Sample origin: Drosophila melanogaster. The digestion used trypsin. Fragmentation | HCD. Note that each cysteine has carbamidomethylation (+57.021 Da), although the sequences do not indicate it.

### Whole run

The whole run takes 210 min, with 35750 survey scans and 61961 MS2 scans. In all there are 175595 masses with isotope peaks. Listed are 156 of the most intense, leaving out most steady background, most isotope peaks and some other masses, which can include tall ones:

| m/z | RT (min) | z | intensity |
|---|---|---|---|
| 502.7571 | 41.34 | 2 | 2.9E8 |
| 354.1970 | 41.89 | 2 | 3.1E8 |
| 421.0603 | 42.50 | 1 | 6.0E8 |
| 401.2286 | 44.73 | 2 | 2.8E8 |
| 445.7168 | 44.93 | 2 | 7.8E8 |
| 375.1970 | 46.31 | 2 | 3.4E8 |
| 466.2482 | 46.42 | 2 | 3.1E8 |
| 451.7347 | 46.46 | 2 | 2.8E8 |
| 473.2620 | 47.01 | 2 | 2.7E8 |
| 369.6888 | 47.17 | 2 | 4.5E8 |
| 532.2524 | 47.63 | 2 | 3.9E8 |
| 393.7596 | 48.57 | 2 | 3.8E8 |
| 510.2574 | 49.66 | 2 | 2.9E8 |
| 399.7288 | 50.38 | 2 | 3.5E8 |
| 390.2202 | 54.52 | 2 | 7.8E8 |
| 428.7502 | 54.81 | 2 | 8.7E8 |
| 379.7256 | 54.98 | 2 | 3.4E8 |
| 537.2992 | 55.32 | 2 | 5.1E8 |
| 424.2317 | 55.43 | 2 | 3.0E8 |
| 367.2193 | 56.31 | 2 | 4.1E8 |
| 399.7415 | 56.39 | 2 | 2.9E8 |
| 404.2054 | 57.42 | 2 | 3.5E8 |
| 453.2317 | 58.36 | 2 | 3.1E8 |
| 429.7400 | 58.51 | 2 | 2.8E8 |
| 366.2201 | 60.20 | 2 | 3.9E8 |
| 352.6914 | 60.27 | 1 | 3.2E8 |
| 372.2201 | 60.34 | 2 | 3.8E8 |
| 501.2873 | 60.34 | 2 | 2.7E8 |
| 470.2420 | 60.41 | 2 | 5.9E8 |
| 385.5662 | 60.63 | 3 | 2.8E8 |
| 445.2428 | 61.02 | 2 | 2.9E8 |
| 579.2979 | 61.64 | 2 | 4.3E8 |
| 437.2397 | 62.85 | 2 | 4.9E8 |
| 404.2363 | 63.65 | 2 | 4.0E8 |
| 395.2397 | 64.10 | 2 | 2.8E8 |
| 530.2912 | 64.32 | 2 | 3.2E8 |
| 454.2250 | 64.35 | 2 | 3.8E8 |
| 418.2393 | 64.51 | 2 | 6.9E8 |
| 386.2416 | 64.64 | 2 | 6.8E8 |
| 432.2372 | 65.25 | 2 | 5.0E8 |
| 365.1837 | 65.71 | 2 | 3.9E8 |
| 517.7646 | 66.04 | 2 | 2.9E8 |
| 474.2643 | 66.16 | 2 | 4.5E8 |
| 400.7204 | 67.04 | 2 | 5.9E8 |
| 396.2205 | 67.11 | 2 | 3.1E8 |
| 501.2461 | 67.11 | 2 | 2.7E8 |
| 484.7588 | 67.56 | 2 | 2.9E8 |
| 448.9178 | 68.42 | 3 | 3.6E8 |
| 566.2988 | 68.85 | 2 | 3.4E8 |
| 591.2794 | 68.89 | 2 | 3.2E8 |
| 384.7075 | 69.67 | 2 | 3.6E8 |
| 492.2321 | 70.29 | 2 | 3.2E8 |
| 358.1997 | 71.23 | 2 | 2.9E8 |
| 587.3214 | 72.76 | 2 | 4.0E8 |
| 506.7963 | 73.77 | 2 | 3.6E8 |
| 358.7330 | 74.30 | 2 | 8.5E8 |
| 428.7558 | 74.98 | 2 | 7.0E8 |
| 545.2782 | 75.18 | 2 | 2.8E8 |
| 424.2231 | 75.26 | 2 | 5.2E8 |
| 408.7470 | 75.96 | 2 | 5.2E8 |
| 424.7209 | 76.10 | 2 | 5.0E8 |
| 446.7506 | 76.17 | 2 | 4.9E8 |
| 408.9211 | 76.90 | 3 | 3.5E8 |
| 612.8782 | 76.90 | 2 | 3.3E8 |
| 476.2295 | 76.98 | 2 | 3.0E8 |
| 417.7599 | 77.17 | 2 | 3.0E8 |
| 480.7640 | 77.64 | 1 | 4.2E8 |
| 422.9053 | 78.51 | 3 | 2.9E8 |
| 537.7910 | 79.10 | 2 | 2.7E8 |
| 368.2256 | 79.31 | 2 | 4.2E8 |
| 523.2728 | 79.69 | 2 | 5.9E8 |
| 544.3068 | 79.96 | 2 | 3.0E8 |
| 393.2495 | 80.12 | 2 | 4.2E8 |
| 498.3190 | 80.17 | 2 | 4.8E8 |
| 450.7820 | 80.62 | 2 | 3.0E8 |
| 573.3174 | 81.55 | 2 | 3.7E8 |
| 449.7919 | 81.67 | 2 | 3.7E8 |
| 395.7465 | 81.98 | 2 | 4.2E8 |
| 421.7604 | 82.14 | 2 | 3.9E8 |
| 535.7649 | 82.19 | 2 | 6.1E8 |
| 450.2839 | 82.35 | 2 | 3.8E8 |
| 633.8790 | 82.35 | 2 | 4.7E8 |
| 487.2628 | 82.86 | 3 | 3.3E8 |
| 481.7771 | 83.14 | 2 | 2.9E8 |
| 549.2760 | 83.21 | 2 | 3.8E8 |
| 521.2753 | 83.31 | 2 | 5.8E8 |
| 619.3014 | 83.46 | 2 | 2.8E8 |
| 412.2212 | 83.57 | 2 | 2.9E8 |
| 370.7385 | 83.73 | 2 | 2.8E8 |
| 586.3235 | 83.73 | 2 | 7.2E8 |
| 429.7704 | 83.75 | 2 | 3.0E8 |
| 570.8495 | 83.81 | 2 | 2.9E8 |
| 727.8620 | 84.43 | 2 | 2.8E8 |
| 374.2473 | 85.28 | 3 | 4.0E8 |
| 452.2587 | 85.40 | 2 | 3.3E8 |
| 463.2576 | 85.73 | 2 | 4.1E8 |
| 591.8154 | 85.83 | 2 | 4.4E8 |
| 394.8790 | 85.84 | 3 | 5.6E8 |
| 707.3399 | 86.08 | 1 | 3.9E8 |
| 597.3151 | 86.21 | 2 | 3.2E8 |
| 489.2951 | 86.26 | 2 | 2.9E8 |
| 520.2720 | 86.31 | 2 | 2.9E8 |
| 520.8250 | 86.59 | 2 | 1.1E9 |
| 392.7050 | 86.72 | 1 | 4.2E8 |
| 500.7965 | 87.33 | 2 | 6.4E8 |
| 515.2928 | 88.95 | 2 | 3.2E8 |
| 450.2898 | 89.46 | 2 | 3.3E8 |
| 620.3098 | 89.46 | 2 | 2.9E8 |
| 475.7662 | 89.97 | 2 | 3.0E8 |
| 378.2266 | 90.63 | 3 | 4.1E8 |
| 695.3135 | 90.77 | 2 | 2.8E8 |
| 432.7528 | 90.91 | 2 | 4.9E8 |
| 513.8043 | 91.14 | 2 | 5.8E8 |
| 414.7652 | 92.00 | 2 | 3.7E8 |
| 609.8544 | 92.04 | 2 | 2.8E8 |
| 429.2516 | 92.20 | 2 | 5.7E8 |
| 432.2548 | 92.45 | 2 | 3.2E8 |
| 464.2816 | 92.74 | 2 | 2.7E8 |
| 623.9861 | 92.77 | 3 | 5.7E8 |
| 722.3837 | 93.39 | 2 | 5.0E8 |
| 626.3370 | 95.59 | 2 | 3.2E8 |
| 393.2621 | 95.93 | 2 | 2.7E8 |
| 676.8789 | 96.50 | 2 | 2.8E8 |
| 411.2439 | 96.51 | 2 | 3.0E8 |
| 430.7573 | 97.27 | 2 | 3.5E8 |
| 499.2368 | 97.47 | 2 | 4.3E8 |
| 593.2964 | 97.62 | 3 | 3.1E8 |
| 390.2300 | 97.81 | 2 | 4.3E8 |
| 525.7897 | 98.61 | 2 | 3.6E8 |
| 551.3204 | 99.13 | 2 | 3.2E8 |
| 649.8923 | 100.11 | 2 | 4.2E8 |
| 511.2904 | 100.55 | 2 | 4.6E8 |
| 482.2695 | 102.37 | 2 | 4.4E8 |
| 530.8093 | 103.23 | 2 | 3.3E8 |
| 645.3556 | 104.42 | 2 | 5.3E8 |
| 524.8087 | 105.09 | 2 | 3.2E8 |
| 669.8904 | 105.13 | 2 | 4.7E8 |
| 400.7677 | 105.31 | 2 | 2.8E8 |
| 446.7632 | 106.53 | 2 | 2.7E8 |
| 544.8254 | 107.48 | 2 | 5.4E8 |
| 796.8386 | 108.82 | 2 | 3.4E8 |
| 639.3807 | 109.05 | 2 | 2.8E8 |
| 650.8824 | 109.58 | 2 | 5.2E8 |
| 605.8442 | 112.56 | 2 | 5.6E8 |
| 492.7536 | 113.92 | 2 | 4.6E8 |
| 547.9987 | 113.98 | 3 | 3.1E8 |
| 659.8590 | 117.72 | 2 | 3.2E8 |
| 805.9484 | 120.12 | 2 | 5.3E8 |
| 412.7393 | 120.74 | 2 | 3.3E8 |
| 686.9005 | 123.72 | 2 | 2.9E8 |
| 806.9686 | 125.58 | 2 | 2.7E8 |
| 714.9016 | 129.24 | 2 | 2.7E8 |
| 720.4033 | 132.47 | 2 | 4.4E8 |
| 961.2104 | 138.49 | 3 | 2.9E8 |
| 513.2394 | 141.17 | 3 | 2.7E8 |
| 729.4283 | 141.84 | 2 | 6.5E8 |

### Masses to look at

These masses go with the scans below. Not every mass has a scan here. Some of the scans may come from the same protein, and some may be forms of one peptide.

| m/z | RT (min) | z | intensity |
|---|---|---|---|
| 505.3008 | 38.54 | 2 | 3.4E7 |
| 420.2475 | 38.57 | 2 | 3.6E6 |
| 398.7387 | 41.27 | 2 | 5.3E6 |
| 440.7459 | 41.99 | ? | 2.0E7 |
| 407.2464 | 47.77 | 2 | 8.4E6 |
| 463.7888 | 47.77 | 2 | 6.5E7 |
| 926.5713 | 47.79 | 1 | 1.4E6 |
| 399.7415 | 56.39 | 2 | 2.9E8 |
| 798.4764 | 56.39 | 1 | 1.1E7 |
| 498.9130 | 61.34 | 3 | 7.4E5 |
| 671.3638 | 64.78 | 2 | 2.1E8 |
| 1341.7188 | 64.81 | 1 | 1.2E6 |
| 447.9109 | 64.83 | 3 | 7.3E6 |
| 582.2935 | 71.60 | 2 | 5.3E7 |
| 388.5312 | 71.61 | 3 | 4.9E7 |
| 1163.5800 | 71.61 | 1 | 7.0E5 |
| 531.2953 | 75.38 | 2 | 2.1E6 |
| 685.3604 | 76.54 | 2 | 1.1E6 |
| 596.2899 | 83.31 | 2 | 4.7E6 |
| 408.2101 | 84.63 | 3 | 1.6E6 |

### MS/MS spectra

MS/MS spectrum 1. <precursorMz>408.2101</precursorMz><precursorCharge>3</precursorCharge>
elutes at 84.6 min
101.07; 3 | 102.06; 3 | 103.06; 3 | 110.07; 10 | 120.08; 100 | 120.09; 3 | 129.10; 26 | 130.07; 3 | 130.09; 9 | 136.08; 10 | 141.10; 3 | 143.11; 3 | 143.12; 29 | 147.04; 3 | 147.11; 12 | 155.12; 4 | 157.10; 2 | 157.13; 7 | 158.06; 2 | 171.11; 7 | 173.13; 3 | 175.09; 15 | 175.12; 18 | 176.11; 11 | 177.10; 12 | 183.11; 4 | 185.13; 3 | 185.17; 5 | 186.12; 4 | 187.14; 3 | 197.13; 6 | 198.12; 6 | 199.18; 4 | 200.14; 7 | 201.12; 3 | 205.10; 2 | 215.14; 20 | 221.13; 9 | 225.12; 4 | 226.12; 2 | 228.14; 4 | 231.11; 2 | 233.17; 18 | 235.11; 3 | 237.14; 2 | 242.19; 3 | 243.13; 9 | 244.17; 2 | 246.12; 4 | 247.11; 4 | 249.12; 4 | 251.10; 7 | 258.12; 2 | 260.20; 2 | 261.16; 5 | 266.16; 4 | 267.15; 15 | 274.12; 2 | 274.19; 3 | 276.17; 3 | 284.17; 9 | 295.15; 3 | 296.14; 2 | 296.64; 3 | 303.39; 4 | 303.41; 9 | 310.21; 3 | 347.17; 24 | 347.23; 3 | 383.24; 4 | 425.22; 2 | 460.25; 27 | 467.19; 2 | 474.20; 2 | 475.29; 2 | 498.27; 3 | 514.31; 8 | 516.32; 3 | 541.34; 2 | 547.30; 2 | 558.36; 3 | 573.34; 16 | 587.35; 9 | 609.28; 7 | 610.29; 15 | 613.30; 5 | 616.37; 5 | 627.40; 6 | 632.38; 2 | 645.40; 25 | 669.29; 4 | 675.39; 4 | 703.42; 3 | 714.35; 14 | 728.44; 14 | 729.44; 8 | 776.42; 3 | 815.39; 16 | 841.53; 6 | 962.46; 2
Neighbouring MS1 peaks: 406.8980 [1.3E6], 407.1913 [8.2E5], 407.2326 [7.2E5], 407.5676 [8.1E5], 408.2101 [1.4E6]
Candidate: IFFTTDDVHK (99%)
From: Protein mesh (mesh, Q0KHY3)
Annotation: {"imm H": 110.07, "imm F": 120.08, "y(1)-18": 129.10, "y(1)-17": 130.09, "y(1)": 147.11, "a(2)": 233.17, "b(2)": 261.16, "y(2)-18": 266.16, "y(2)": 284.17, "y(3)": 383.24, "internal DDVH": 467.19, "y(4)": 498.27, "y(5)": 613.30, "y(6)": 714.35, "y(7)": 815.39, "y(8)": 962.46}

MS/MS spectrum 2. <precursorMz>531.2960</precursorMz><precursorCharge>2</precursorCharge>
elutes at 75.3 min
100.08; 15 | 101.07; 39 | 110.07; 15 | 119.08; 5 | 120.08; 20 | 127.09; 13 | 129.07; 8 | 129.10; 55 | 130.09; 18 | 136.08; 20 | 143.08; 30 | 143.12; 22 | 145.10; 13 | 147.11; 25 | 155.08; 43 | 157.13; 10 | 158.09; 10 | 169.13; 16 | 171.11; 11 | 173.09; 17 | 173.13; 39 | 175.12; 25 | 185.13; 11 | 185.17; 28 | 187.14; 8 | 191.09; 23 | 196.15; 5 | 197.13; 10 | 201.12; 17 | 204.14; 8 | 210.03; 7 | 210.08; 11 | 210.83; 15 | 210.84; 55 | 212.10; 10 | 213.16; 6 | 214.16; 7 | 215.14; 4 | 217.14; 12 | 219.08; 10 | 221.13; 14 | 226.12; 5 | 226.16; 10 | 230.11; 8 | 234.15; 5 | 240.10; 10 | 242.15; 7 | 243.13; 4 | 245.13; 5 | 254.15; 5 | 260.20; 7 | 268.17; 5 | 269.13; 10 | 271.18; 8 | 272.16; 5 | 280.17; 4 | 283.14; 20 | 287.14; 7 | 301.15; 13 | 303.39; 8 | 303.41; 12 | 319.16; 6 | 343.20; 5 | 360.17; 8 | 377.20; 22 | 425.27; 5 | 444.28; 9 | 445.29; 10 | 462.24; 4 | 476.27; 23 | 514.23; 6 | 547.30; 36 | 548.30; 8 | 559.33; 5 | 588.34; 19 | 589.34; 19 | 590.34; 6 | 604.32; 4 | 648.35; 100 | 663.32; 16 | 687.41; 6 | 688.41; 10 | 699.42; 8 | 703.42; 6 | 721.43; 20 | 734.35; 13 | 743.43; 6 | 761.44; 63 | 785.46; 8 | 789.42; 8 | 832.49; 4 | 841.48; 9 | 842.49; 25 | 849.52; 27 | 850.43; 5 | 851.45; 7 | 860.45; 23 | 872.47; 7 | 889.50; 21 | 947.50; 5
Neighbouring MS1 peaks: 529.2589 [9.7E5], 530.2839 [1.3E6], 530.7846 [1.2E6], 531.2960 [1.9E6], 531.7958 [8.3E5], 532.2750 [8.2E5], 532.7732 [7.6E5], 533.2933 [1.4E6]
Candidate: ATQLTAVAMR (99%)
From: Protein mesh (mesh, Q0KHY3)
Annotation: {"imm Q": 101.07, "a(2)": 145.10, "b(2)-18": 155.08, "y(1)-17": 158.09, "b(2)": 173.09, "y(1)": 175.12, "internal AVA": 242.15, "internal TAV-18": 254.15, "internal TAV": 272.16, "b(3)-18": 283.14, "b(3)": 301.15, "internal TQL": 343.20, "y(3)-17": 360.17, "y(3)": 377.20, "y(4)": 476.27, "y(5)": 547.30, "y(6)": 648.35, "y(7)-18": 743.43, "y(7)": 761.44, "y(8)-17": 872.47, "y(8)": 889.50}

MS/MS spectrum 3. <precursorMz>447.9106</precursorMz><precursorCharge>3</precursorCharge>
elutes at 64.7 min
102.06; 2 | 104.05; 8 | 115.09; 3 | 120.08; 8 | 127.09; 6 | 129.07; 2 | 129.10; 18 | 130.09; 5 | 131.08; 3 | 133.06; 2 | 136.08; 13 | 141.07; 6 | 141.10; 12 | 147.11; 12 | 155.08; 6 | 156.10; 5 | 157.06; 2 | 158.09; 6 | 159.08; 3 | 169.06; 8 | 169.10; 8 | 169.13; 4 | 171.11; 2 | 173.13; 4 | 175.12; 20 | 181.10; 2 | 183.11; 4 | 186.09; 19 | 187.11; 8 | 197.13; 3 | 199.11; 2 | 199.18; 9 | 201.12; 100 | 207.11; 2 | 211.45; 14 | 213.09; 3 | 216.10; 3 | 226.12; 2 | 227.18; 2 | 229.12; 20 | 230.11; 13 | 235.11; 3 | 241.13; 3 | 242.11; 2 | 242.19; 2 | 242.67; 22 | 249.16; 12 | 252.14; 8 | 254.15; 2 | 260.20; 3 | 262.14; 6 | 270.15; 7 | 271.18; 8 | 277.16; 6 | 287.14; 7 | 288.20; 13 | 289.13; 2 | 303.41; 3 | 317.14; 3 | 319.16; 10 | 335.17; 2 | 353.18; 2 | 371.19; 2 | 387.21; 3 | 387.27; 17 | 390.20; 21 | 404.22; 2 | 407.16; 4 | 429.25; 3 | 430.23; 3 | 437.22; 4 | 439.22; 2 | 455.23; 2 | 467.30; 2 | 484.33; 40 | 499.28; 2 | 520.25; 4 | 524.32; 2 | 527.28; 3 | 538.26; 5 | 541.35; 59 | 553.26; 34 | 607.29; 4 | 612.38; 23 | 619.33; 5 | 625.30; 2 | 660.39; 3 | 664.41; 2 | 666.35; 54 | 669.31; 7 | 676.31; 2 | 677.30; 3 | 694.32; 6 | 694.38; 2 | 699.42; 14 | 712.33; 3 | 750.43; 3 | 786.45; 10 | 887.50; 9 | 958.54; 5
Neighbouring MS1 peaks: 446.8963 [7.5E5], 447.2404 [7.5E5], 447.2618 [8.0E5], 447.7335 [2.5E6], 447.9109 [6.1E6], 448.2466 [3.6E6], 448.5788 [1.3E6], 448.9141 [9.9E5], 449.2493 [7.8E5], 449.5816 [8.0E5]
Candidate: ANTPATSSAGPVLR (99%)
From: Cyclope, isoform A (cype, Q9VMS1)
Annotation: {"a(2)": 158.09, "b(2)-17": 169.06, "y(1)": 175.12, "b(2)": 186.09, "internal SAG": 216.10, "internal AGP": 226.12, "y(4)^2": 242.67, "internal TPA-18": 252.14, "internal GPV": 254.15, "internal TPA": 270.15, "y(5)^2": 271.18, "b(3)": 287.14, "y(2)": 288.20, "internal TPAT": 371.19, "y(3)": 387.27, "b(5)-18": 437.22, "b(5)": 455.23, "y(4)-17": 467.30, "y(4)": 484.33, "y(5)-17": 524.32, "b(6)-18": 538.26, "y(5)": 541.35, "y(6)": 612.38, "b(7)-18": 625.30, "y(7)": 699.42, "b(8)-18": 712.33, "y(8)": 786.45, "y(9)": 887.50, "y(10)": 958.54}

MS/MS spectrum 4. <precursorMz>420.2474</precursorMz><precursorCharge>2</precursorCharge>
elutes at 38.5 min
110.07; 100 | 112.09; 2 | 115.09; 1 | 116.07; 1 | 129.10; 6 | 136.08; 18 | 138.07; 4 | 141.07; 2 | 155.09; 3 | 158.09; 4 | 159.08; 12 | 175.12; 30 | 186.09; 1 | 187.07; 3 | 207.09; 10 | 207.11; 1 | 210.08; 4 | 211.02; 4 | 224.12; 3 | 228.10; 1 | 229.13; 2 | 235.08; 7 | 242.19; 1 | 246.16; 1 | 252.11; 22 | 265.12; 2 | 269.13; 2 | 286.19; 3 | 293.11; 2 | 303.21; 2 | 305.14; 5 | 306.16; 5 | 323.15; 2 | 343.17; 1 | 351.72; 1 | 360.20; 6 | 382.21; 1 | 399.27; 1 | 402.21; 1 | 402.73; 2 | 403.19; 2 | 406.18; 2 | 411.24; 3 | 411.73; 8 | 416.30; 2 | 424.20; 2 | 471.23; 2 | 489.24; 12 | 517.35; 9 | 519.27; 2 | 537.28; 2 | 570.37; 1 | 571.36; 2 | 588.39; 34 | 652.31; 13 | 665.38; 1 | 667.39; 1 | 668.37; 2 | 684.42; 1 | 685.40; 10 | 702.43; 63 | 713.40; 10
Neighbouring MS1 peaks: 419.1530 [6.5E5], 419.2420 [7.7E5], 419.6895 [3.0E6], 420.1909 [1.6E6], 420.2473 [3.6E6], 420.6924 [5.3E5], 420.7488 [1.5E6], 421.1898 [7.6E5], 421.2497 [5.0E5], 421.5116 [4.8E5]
Candidate: HNATIKR (99%)
From: Cyclope, isoform A (cype, Q9VMS1)
Annotation: {"imm H": 110.07, "imm R-17": 112.09, "y(1)-17": 158.09, "y(1)": 175.12, "internal NA": 186.09, "a(2)": 224.12, "b(2)-17": 235.08, "internal IK": 242.19, "b(2)": 252.11, "y(2)-17": 286.19, "y(2)": 303.21, "b(3)-18": 305.14, "b(3)": 323.15, "y(6)^2": 351.72, "y(3)-17": 399.27, "b(4)-18": 406.18, "prec-18^2": 411.24, "prec-17^2": 411.73, "y(3)": 416.30, "b(4)": 424.20, "y(4)": 517.35, "b(5)-18": 519.27, "b(5)": 537.28, "y(5)-18": 570.37, "y(5)-17": 571.36, "y(5)": 588.39, "b(6)": 665.38, "y(6)-18": 684.42, "y(6)-17": 685.40, "y(6)": 702.43}

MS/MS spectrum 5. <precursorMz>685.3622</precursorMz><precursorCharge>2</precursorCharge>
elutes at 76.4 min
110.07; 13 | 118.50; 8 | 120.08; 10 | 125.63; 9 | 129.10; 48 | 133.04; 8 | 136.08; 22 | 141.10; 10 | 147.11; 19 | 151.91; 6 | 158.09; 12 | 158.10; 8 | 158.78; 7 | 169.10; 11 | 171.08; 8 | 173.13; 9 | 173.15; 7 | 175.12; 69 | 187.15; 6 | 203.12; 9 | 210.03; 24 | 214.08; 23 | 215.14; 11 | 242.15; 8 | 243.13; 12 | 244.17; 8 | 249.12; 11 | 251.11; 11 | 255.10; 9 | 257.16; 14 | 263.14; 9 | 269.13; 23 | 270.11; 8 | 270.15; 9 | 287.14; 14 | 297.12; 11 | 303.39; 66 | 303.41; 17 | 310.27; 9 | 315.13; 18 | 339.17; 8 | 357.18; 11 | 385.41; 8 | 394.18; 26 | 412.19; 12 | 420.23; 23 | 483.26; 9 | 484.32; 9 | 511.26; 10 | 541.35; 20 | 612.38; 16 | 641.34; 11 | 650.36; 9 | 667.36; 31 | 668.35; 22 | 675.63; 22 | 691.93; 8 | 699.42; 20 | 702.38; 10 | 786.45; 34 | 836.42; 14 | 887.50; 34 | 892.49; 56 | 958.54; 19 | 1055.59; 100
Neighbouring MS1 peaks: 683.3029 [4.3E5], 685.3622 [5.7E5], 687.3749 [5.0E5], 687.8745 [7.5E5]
Compared with scan 3, this peptide measures about 28.00 Da heavier. The peaks in common include scan 3's y(1), y(4), y(5), y(6), y(7), y(8), y(9) and y(10). Shifted by that mass: that scan's b(2) to 214.08, b(3) to 315.13.
Candidate: [Formyl]-ANTPATSSAGPVLR (90%)
From: Cyclope, isoform A (cype, Q9VMS1)
Annotation: {"y(1)-17": 158.09, "y(1)": 175.12, "b(2)": 214.08, "internal TPA": 270.15, "a(3)": 287.14, "b(3)-18": 297.12, "b(3)": 315.13, "internal PATS": 357.18, "b(4)-18": 394.18, "b(4)": 412.19, "y(4)": 484.32, "y(5)": 541.35, "y(6)": 612.38, "y(7)": 699.42, "y(8)": 786.45, "y(9)": 887.50, "y(10)": 958.54, "y(11)": 1055.59}

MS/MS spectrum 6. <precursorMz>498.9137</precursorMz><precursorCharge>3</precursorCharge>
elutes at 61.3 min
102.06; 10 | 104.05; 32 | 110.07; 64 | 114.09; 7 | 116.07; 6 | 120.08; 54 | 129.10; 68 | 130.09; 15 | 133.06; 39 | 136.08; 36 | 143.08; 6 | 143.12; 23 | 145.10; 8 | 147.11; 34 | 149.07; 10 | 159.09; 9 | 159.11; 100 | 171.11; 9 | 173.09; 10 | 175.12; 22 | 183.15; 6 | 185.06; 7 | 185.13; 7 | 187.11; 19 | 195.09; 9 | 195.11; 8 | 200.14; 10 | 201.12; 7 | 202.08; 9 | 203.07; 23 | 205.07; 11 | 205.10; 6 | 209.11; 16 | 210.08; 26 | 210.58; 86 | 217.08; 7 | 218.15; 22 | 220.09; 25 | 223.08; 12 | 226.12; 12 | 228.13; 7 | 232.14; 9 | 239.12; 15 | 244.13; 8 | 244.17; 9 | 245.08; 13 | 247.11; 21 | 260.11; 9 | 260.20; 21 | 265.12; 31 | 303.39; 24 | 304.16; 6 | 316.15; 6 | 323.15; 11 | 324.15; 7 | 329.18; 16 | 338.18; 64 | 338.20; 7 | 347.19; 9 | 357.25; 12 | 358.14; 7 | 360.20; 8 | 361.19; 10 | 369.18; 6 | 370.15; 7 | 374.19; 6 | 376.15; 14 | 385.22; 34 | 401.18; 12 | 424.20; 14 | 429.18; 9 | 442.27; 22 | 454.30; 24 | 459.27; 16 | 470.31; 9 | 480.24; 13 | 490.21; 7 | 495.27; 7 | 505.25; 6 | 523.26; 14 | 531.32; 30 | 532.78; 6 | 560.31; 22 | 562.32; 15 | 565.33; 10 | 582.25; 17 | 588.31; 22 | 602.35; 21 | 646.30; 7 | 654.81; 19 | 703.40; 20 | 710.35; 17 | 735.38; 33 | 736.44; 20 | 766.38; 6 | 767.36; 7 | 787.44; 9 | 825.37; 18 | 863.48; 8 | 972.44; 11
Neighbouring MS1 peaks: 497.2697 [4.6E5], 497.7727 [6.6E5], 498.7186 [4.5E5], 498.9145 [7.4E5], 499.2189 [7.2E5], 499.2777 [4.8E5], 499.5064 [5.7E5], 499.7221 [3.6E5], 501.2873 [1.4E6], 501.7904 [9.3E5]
Candidate: SVDESNKFEVQGR (99%)
From: Protein mesh (mesh, Q0KHY3)
Annotation: {"imm E": 102.06, "imm F": 120.08, "a(2)": 159.11, "y(1)": 175.12, "b(2)": 187.11, "y(2)": 232.14, "y(3)": 360.20, "y(4)": 459.27, "y(9)^2": 532.78, "y(5)": 588.31, "y(11)-17^2": 646.30, "y(11)^2": 654.81, "y(6)": 735.38, "y(7)": 863.48}

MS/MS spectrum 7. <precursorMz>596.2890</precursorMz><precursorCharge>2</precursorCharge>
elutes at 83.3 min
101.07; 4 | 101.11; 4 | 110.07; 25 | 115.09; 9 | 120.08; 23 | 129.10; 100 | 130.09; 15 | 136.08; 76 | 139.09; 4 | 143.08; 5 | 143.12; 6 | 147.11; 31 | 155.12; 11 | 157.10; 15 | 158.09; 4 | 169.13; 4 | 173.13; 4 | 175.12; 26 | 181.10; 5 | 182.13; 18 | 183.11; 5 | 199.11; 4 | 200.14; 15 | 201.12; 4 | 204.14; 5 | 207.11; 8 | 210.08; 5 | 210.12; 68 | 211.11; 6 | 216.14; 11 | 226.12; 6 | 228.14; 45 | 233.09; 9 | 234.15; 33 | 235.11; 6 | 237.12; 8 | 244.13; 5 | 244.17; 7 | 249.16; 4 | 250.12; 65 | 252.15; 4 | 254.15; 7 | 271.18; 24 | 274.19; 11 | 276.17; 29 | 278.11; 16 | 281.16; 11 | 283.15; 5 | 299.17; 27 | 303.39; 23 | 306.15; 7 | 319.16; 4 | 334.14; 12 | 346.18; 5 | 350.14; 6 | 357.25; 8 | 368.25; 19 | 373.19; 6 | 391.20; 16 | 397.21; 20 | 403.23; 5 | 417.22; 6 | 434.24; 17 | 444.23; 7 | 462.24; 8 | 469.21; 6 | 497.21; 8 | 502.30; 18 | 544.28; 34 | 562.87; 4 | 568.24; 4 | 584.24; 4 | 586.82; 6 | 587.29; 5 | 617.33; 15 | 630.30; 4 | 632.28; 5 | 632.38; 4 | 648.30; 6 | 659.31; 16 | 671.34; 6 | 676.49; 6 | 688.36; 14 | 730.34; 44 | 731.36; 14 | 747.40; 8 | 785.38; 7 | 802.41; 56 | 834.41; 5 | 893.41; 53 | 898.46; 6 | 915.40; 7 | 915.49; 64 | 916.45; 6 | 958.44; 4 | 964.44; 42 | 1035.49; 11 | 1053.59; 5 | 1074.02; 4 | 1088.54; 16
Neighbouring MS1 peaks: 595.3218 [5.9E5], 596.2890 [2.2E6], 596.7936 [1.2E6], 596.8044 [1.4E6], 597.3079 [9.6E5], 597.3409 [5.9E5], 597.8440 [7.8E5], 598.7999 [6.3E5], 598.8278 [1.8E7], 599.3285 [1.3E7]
Candidate: [Formyl]-KAAYADFYSK (90%)
From: Cyclope, isoform A (cype, Q9VMS1)
Annotation: {"imm K": 101.11, "internal AA-28": 115.09, "imm F": 120.08, "a(1)": 129.10, "y(1)-17": 130.09, "imm Y": 136.08, "internal AA": 143.08, "y(1)": 147.11, "b(1)": 157.10, "a(2)": 200.14, "internal AY-28": 207.11, "b(2)-18": 210.12, "b(2)-17": 211.11, "y(2)-18": 216.14, "b(2)": 228.14, "y(2)": 234.15, "internal AY": 235.11, "a(3)": 271.18, "b(3)-18": 281.16, "b(3)": 299.17, "internal AAY": 306.15, "internal ADF": 334.14, "internal YAD": 350.14, "y(3)": 397.21, "a(4)": 434.24, "b(4)-18": 444.23, "b(4)": 462.24, "internal YADF": 497.21, "y(4)": 544.28, "prec-18^2": 587.29, "b(6)-18": 630.30, "b(6)": 648.30, "y(5)": 659.31, "y(6)": 730.34, "y(7)": 893.41, "b(8)": 958.44, "y(8)": 964.44, "y(9)": 1035.49}

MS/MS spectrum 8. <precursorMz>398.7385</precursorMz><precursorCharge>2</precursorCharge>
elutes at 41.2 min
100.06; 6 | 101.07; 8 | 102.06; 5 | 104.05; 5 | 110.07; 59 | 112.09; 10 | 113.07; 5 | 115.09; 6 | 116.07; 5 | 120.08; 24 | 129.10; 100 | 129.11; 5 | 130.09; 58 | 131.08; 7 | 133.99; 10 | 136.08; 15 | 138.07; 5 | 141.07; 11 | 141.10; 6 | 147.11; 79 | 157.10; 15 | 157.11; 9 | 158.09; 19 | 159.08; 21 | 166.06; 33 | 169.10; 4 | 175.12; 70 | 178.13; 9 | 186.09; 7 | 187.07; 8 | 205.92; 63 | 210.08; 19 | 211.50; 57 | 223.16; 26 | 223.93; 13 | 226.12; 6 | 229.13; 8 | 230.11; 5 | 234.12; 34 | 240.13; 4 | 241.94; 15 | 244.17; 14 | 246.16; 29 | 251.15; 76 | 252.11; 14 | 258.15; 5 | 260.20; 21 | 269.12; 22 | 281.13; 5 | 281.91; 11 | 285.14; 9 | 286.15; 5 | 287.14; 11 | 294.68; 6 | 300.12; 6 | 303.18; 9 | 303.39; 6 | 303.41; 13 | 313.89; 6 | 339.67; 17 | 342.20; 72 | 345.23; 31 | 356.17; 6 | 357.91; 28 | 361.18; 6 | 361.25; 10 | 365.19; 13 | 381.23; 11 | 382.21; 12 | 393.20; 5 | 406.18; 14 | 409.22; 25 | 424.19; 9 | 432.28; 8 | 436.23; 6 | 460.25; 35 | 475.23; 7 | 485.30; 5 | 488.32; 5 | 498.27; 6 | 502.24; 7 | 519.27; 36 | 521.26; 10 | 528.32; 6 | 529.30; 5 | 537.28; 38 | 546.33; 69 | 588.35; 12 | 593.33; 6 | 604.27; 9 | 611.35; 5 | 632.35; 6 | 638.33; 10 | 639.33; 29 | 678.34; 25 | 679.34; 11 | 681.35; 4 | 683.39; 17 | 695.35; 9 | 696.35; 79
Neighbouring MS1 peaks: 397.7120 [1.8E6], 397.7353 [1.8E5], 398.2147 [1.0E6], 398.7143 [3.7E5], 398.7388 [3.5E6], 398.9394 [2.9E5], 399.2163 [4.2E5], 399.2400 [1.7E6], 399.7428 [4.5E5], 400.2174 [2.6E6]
Candidate: LHNATIK (99%)
From: Cyclope, isoform A (cype, Q9VMS1)
Annotation: {"imm H": 110.07, "y(1)-18": 129.10, "y(1)-17": 130.09, "y(1)": 147.11, "a(2)": 223.16, "b(2)": 251.15, "y(2)": 260.20, "internal NAT-18": 269.12, "internal NAT": 287.14, "y(6)^2": 342.20, "y(3)": 361.25, "b(3)": 365.19, "internal HNAT": 424.19, "y(4)": 432.28, "b(4)": 436.23, "b(5)-18": 519.27, "y(5)-18": 528.32, "y(5)-17": 529.30, "b(5)": 537.28, "y(5)": 546.33, "b(6)-18": 632.35, "y(6)": 683.39}

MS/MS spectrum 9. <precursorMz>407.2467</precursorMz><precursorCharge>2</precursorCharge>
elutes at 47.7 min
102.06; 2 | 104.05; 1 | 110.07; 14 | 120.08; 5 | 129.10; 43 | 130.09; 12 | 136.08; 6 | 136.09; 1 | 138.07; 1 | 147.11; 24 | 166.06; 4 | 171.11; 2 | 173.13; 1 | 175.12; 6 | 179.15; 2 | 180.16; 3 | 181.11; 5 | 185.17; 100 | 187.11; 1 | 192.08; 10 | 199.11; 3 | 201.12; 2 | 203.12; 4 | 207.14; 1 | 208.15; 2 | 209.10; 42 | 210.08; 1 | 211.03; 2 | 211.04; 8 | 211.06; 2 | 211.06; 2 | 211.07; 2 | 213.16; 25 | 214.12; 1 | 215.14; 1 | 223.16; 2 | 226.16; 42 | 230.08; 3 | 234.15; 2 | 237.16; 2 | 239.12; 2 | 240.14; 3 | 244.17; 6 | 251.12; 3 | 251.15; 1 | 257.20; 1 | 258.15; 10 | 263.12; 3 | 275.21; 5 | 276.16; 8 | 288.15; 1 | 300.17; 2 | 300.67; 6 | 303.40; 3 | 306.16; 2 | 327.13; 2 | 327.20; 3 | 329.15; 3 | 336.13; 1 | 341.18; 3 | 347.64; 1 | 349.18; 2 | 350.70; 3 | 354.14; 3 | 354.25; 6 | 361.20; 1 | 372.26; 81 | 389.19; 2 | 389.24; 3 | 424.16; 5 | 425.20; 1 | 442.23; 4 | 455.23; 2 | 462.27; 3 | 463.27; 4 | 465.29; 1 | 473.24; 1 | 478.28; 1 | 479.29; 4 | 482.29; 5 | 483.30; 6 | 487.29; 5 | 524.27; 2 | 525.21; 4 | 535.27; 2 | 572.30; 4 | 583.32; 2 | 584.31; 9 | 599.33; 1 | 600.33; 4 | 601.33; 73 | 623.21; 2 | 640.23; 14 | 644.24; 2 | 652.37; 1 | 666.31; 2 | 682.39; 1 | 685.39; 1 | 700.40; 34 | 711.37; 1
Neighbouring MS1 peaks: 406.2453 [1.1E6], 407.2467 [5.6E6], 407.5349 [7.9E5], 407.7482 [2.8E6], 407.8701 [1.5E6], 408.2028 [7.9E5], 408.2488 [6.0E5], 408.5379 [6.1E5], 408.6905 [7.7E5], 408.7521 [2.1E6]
Candidate: LVNDPKK (99%)
From: Cyclope, isoform A (cype, Q9VMS1)
Annotation: {"y(1)-18": 129.10, "y(1)-17": 130.09, "y(1)": 147.11, "a(2)": 185.17, "b(2)": 213.16, "internal VN": 214.12, "internal PK": 226.16, "internal ND": 230.08, "y(2)-18": 257.20, "y(2)": 275.21, "internal NDP": 327.13, "b(3)": 327.20, "internal VND": 329.15, "internal DPK": 341.18, "y(6)^2": 350.70, "y(3)-18": 354.25, "y(3)": 372.26, "b(4)-17": 425.20, "b(4)": 442.23, "internal NDPK": 455.23, "y(4)": 487.29, "y(5)-18": 583.32, "y(5)-17": 584.31, "y(5)": 601.33, "y(6)-18": 682.39, "y(6)": 700.40}

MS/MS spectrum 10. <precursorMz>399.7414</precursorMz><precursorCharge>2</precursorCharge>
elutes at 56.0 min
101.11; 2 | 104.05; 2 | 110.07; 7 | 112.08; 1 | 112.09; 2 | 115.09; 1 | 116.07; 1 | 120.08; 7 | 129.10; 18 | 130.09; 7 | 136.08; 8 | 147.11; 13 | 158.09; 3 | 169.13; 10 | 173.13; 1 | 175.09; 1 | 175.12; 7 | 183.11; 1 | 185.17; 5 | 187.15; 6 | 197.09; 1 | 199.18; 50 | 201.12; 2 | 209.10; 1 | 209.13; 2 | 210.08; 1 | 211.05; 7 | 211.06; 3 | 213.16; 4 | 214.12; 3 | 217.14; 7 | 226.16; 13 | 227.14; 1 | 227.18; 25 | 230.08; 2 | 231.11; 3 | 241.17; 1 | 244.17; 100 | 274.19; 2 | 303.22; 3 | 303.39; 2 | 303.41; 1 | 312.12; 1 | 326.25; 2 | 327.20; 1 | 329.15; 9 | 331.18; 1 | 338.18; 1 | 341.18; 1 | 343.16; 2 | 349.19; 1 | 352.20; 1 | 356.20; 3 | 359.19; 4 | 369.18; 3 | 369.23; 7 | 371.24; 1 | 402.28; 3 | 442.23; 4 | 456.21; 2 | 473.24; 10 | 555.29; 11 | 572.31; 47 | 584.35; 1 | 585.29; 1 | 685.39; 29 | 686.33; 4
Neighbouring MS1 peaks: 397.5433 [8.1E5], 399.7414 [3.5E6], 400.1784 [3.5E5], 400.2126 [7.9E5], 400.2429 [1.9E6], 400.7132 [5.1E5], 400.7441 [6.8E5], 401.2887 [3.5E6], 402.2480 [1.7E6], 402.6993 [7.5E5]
Candidate: ILVNDPK (99%)
From: Cyclope, isoform A (cype, Q9VMS1)
Annotation: {"imm K": 101.11, "y(1)-18": 129.10, "y(1)-17": 130.09, "y(1)": 147.11, "internal LV-28": 185.17, "a(2)": 199.18, "internal LV": 213.16, "internal VN": 214.12, "y(2)-18": 226.16, "y(2)-17": 227.14, "b(2)": 227.18, "internal ND": 230.08, "y(2)": 244.17, "b(3)": 326.25, "internal LVN": 327.20, "internal VND": 329.15, "y(3)-18": 341.18, "y(3)": 359.19, "internal LVND": 442.23, "y(4)-17": 456.21, "y(4)": 473.24, "y(5)": 572.31, "y(6)": 685.39}

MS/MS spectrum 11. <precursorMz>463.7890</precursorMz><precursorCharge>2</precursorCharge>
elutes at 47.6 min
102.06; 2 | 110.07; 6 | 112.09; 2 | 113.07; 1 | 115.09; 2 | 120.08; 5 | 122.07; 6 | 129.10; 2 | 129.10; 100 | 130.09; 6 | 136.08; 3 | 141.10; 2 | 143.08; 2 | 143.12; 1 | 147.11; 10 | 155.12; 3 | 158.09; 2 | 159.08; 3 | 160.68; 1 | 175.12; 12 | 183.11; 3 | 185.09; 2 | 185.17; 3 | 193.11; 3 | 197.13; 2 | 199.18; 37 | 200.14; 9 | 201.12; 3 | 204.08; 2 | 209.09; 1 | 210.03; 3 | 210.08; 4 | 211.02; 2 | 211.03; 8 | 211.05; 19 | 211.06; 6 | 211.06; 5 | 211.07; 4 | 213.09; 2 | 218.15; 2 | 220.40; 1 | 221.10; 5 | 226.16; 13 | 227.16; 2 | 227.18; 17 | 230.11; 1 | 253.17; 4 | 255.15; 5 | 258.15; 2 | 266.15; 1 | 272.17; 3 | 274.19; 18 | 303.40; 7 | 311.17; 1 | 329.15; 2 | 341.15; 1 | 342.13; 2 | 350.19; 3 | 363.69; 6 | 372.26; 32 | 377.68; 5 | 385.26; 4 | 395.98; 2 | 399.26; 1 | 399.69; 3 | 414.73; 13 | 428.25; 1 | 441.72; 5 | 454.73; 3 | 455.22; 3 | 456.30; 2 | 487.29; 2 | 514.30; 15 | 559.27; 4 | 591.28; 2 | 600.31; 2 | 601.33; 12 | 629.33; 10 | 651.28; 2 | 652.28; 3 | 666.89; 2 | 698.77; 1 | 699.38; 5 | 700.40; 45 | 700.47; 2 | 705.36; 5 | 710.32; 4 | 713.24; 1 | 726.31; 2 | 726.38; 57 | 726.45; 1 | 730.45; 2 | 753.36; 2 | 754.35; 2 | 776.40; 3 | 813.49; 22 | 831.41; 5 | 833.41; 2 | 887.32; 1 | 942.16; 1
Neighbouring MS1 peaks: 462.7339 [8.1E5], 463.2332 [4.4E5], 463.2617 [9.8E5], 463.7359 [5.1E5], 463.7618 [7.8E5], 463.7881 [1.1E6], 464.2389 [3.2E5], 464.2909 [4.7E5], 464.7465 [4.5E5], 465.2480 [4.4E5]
Relative to scan 9, this peptide measures about 113.08 Da heavier. The two peak together, so the shorter may have broken off the longer in the ion source. Shared peaks include that scan's y(1), y(3), y(4), y(5) and y(6).
Candidate: ILVNDPKK (99%)
From: Cyclope, isoform A (cype, Q9VMS1)
Annotation: {"y(1)-18": 129.10, "y(1)-17": 130.09, "y(1)": 147.11, "a(2)": 199.18, "b(2)": 227.18, "internal VND": 329.15, "y(3)": 372.26, "y(4)": 487.29, "y(5)": 601.33, "y(6)": 700.40, "y(7)": 813.49}

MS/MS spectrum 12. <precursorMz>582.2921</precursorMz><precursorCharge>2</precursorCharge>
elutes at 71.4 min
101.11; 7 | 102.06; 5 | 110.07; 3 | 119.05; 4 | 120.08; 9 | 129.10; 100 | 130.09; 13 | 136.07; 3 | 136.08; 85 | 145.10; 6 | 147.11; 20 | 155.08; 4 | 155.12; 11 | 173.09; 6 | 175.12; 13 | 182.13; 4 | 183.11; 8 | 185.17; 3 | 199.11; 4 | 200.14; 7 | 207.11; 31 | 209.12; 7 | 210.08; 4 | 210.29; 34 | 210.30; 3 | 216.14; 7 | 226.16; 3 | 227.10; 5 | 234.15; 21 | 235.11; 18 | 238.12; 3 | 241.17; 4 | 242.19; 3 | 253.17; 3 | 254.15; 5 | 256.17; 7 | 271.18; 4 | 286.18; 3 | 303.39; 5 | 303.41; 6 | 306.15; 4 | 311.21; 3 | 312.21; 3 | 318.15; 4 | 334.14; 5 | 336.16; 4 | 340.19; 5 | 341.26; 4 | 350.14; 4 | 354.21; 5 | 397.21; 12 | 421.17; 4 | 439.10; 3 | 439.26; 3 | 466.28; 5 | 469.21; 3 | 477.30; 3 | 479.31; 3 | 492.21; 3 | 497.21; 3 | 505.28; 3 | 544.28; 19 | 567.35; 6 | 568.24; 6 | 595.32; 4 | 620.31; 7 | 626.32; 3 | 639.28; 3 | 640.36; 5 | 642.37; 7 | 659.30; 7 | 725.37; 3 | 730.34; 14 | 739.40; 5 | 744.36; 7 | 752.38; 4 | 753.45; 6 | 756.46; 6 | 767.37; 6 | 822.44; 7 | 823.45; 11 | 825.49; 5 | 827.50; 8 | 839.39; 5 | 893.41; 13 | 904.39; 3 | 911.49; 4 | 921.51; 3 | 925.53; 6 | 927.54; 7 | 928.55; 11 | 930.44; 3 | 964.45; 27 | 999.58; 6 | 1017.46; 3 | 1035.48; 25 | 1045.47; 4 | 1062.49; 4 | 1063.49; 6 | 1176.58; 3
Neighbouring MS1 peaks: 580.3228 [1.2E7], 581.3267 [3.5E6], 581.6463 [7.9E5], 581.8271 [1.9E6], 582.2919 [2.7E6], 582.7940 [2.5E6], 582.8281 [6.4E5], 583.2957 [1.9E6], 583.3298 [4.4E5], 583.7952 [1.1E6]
Against scan 7, this peptide measures about 27.99 Da lighter. The peaks in common include that scan's y(2), y(3), y(4), y(5), y(6), y(7), y(8) and y(9). Shifted by that mass: that scan's b(2) to 200.14, b(3) to 271.18, b(6) to 620.31, b(8) to 930.44.
Candidate: KAAYADFYSK (99%)
From: Cyclope, isoform A (cype, Q9VMS1)
Annotation: {"a(1)": 101.11, "imm F": 120.08, "y(1)-18": 129.10, "y(1)-17": 130.09, "imm Y": 136.08, "y(1)": 147.11, "b(2)-18": 182.13, "b(2)-17": 183.11, "b(2)": 200.14, "y(2)-18": 216.14, "y(2)": 234.15, "b(3)-18": 253.17, "b(3)-17": 254.15, "b(3)": 271.18, "internal AAY": 306.15, "internal ADF": 334.14, "internal YAD": 350.14, "y(3)": 397.21, "internal AYAD": 421.17, "internal YADF": 497.21, "b(5)": 505.28, "y(4)": 544.28, "b(6)": 620.31, "y(5)": 659.30, "y(6)": 730.34, "b(7)": 767.37, "y(7)": 893.41, "b(8)": 930.44, "y(8)": 964.45, "b(9)": 1017.46, "y(9)": 1035.48}

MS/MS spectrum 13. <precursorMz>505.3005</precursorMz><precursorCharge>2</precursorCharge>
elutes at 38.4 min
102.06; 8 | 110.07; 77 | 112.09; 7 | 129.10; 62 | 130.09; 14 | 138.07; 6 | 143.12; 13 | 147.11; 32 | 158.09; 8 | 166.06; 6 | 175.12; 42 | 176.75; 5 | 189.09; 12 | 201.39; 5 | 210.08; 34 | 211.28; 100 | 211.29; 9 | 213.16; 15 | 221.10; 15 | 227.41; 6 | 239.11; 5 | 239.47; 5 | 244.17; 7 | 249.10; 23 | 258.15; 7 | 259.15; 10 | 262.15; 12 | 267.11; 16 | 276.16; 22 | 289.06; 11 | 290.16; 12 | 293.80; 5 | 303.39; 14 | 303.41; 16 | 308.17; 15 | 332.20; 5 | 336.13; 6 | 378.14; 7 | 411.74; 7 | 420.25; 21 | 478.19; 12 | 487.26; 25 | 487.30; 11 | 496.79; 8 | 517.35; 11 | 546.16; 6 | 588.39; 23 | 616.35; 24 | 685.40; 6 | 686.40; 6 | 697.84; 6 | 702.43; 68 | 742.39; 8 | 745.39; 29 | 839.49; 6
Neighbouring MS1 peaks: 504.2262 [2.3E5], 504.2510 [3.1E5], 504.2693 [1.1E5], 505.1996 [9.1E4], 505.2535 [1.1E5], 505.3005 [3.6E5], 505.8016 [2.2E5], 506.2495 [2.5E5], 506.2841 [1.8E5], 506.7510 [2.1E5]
Against scan 4, the neutral mass is about 170.11 Da heavier. The two peak together, so the shorter may have broken off the longer in the ion source. Shared peaks include that scan's y(1), y(4), y(5) and y(6).
Candidate: GLHNATIKR (99%)
From: Cyclope, isoform A (cype, Q9VMS1)
Annotation: {"imm H": 110.07, "imm R-17": 112.09, "a(2)": 143.12, "y(1)-17": 158.09, "y(1)": 175.12, "b(3)-18": 290.16, "b(3)": 308.17, "y(7)-17^2": 411.74, "y(7)^2": 420.25, "prec-17^2": 496.79, "y(4)": 517.35, "y(5)": 588.39, "y(6)-17": 685.40, "y(6)": 702.43, "y(7)": 839.49}

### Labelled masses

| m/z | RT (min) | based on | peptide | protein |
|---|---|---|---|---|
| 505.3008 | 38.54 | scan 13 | GLHNATIKR | cype |
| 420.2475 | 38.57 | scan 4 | HNATIKR | cype |
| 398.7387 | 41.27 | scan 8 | LHNATIK | cype |
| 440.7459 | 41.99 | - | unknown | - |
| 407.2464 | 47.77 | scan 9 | LVNDPKK | cype |
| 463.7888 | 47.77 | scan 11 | ILVNDPKK | cype |
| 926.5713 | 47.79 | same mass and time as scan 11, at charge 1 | ILVNDPKK | cype |
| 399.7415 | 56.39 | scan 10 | ILVNDPK | cype |
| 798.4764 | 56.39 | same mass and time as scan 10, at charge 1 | ILVNDPK | cype |
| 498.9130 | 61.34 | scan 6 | SVDESNKFEVQGR | mesh |
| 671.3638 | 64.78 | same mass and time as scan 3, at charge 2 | ANTPATSSAGPVLR | cype |
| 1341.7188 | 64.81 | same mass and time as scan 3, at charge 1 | ANTPATSSAGPVLR | cype |
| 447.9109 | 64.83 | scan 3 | ANTPATSSAGPVLR | cype |
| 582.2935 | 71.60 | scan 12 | KAAYADFYSK | cype |
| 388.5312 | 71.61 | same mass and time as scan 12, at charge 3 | KAAYADFYSK | cype |
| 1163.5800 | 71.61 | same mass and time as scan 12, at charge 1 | KAAYADFYSK | cype |
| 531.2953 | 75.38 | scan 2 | ATQLTAVAMR | mesh |
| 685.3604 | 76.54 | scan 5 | [Formyl]-ANTPATSSAGPVLR | cype |
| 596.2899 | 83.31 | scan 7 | [Formyl]-KAAYADFYSK | cype |
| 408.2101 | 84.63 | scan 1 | IFFTTDDVHK | mesh |

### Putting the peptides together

- Scans 1, 2 and 6: 3 peptides of Protein mesh (mesh, Q0KHY3). These scans cover residues 531-540, 851-863 and 877-886 of its 1454 residues.
- Scans 3, 4, 5, 7, 8, 9, 10, 11, 12 and 13: 8 peptides of Cyclope, isoform A (cype, Q9VMS1). These scans cover residues 2-24 and 42-58 of its 77 residues.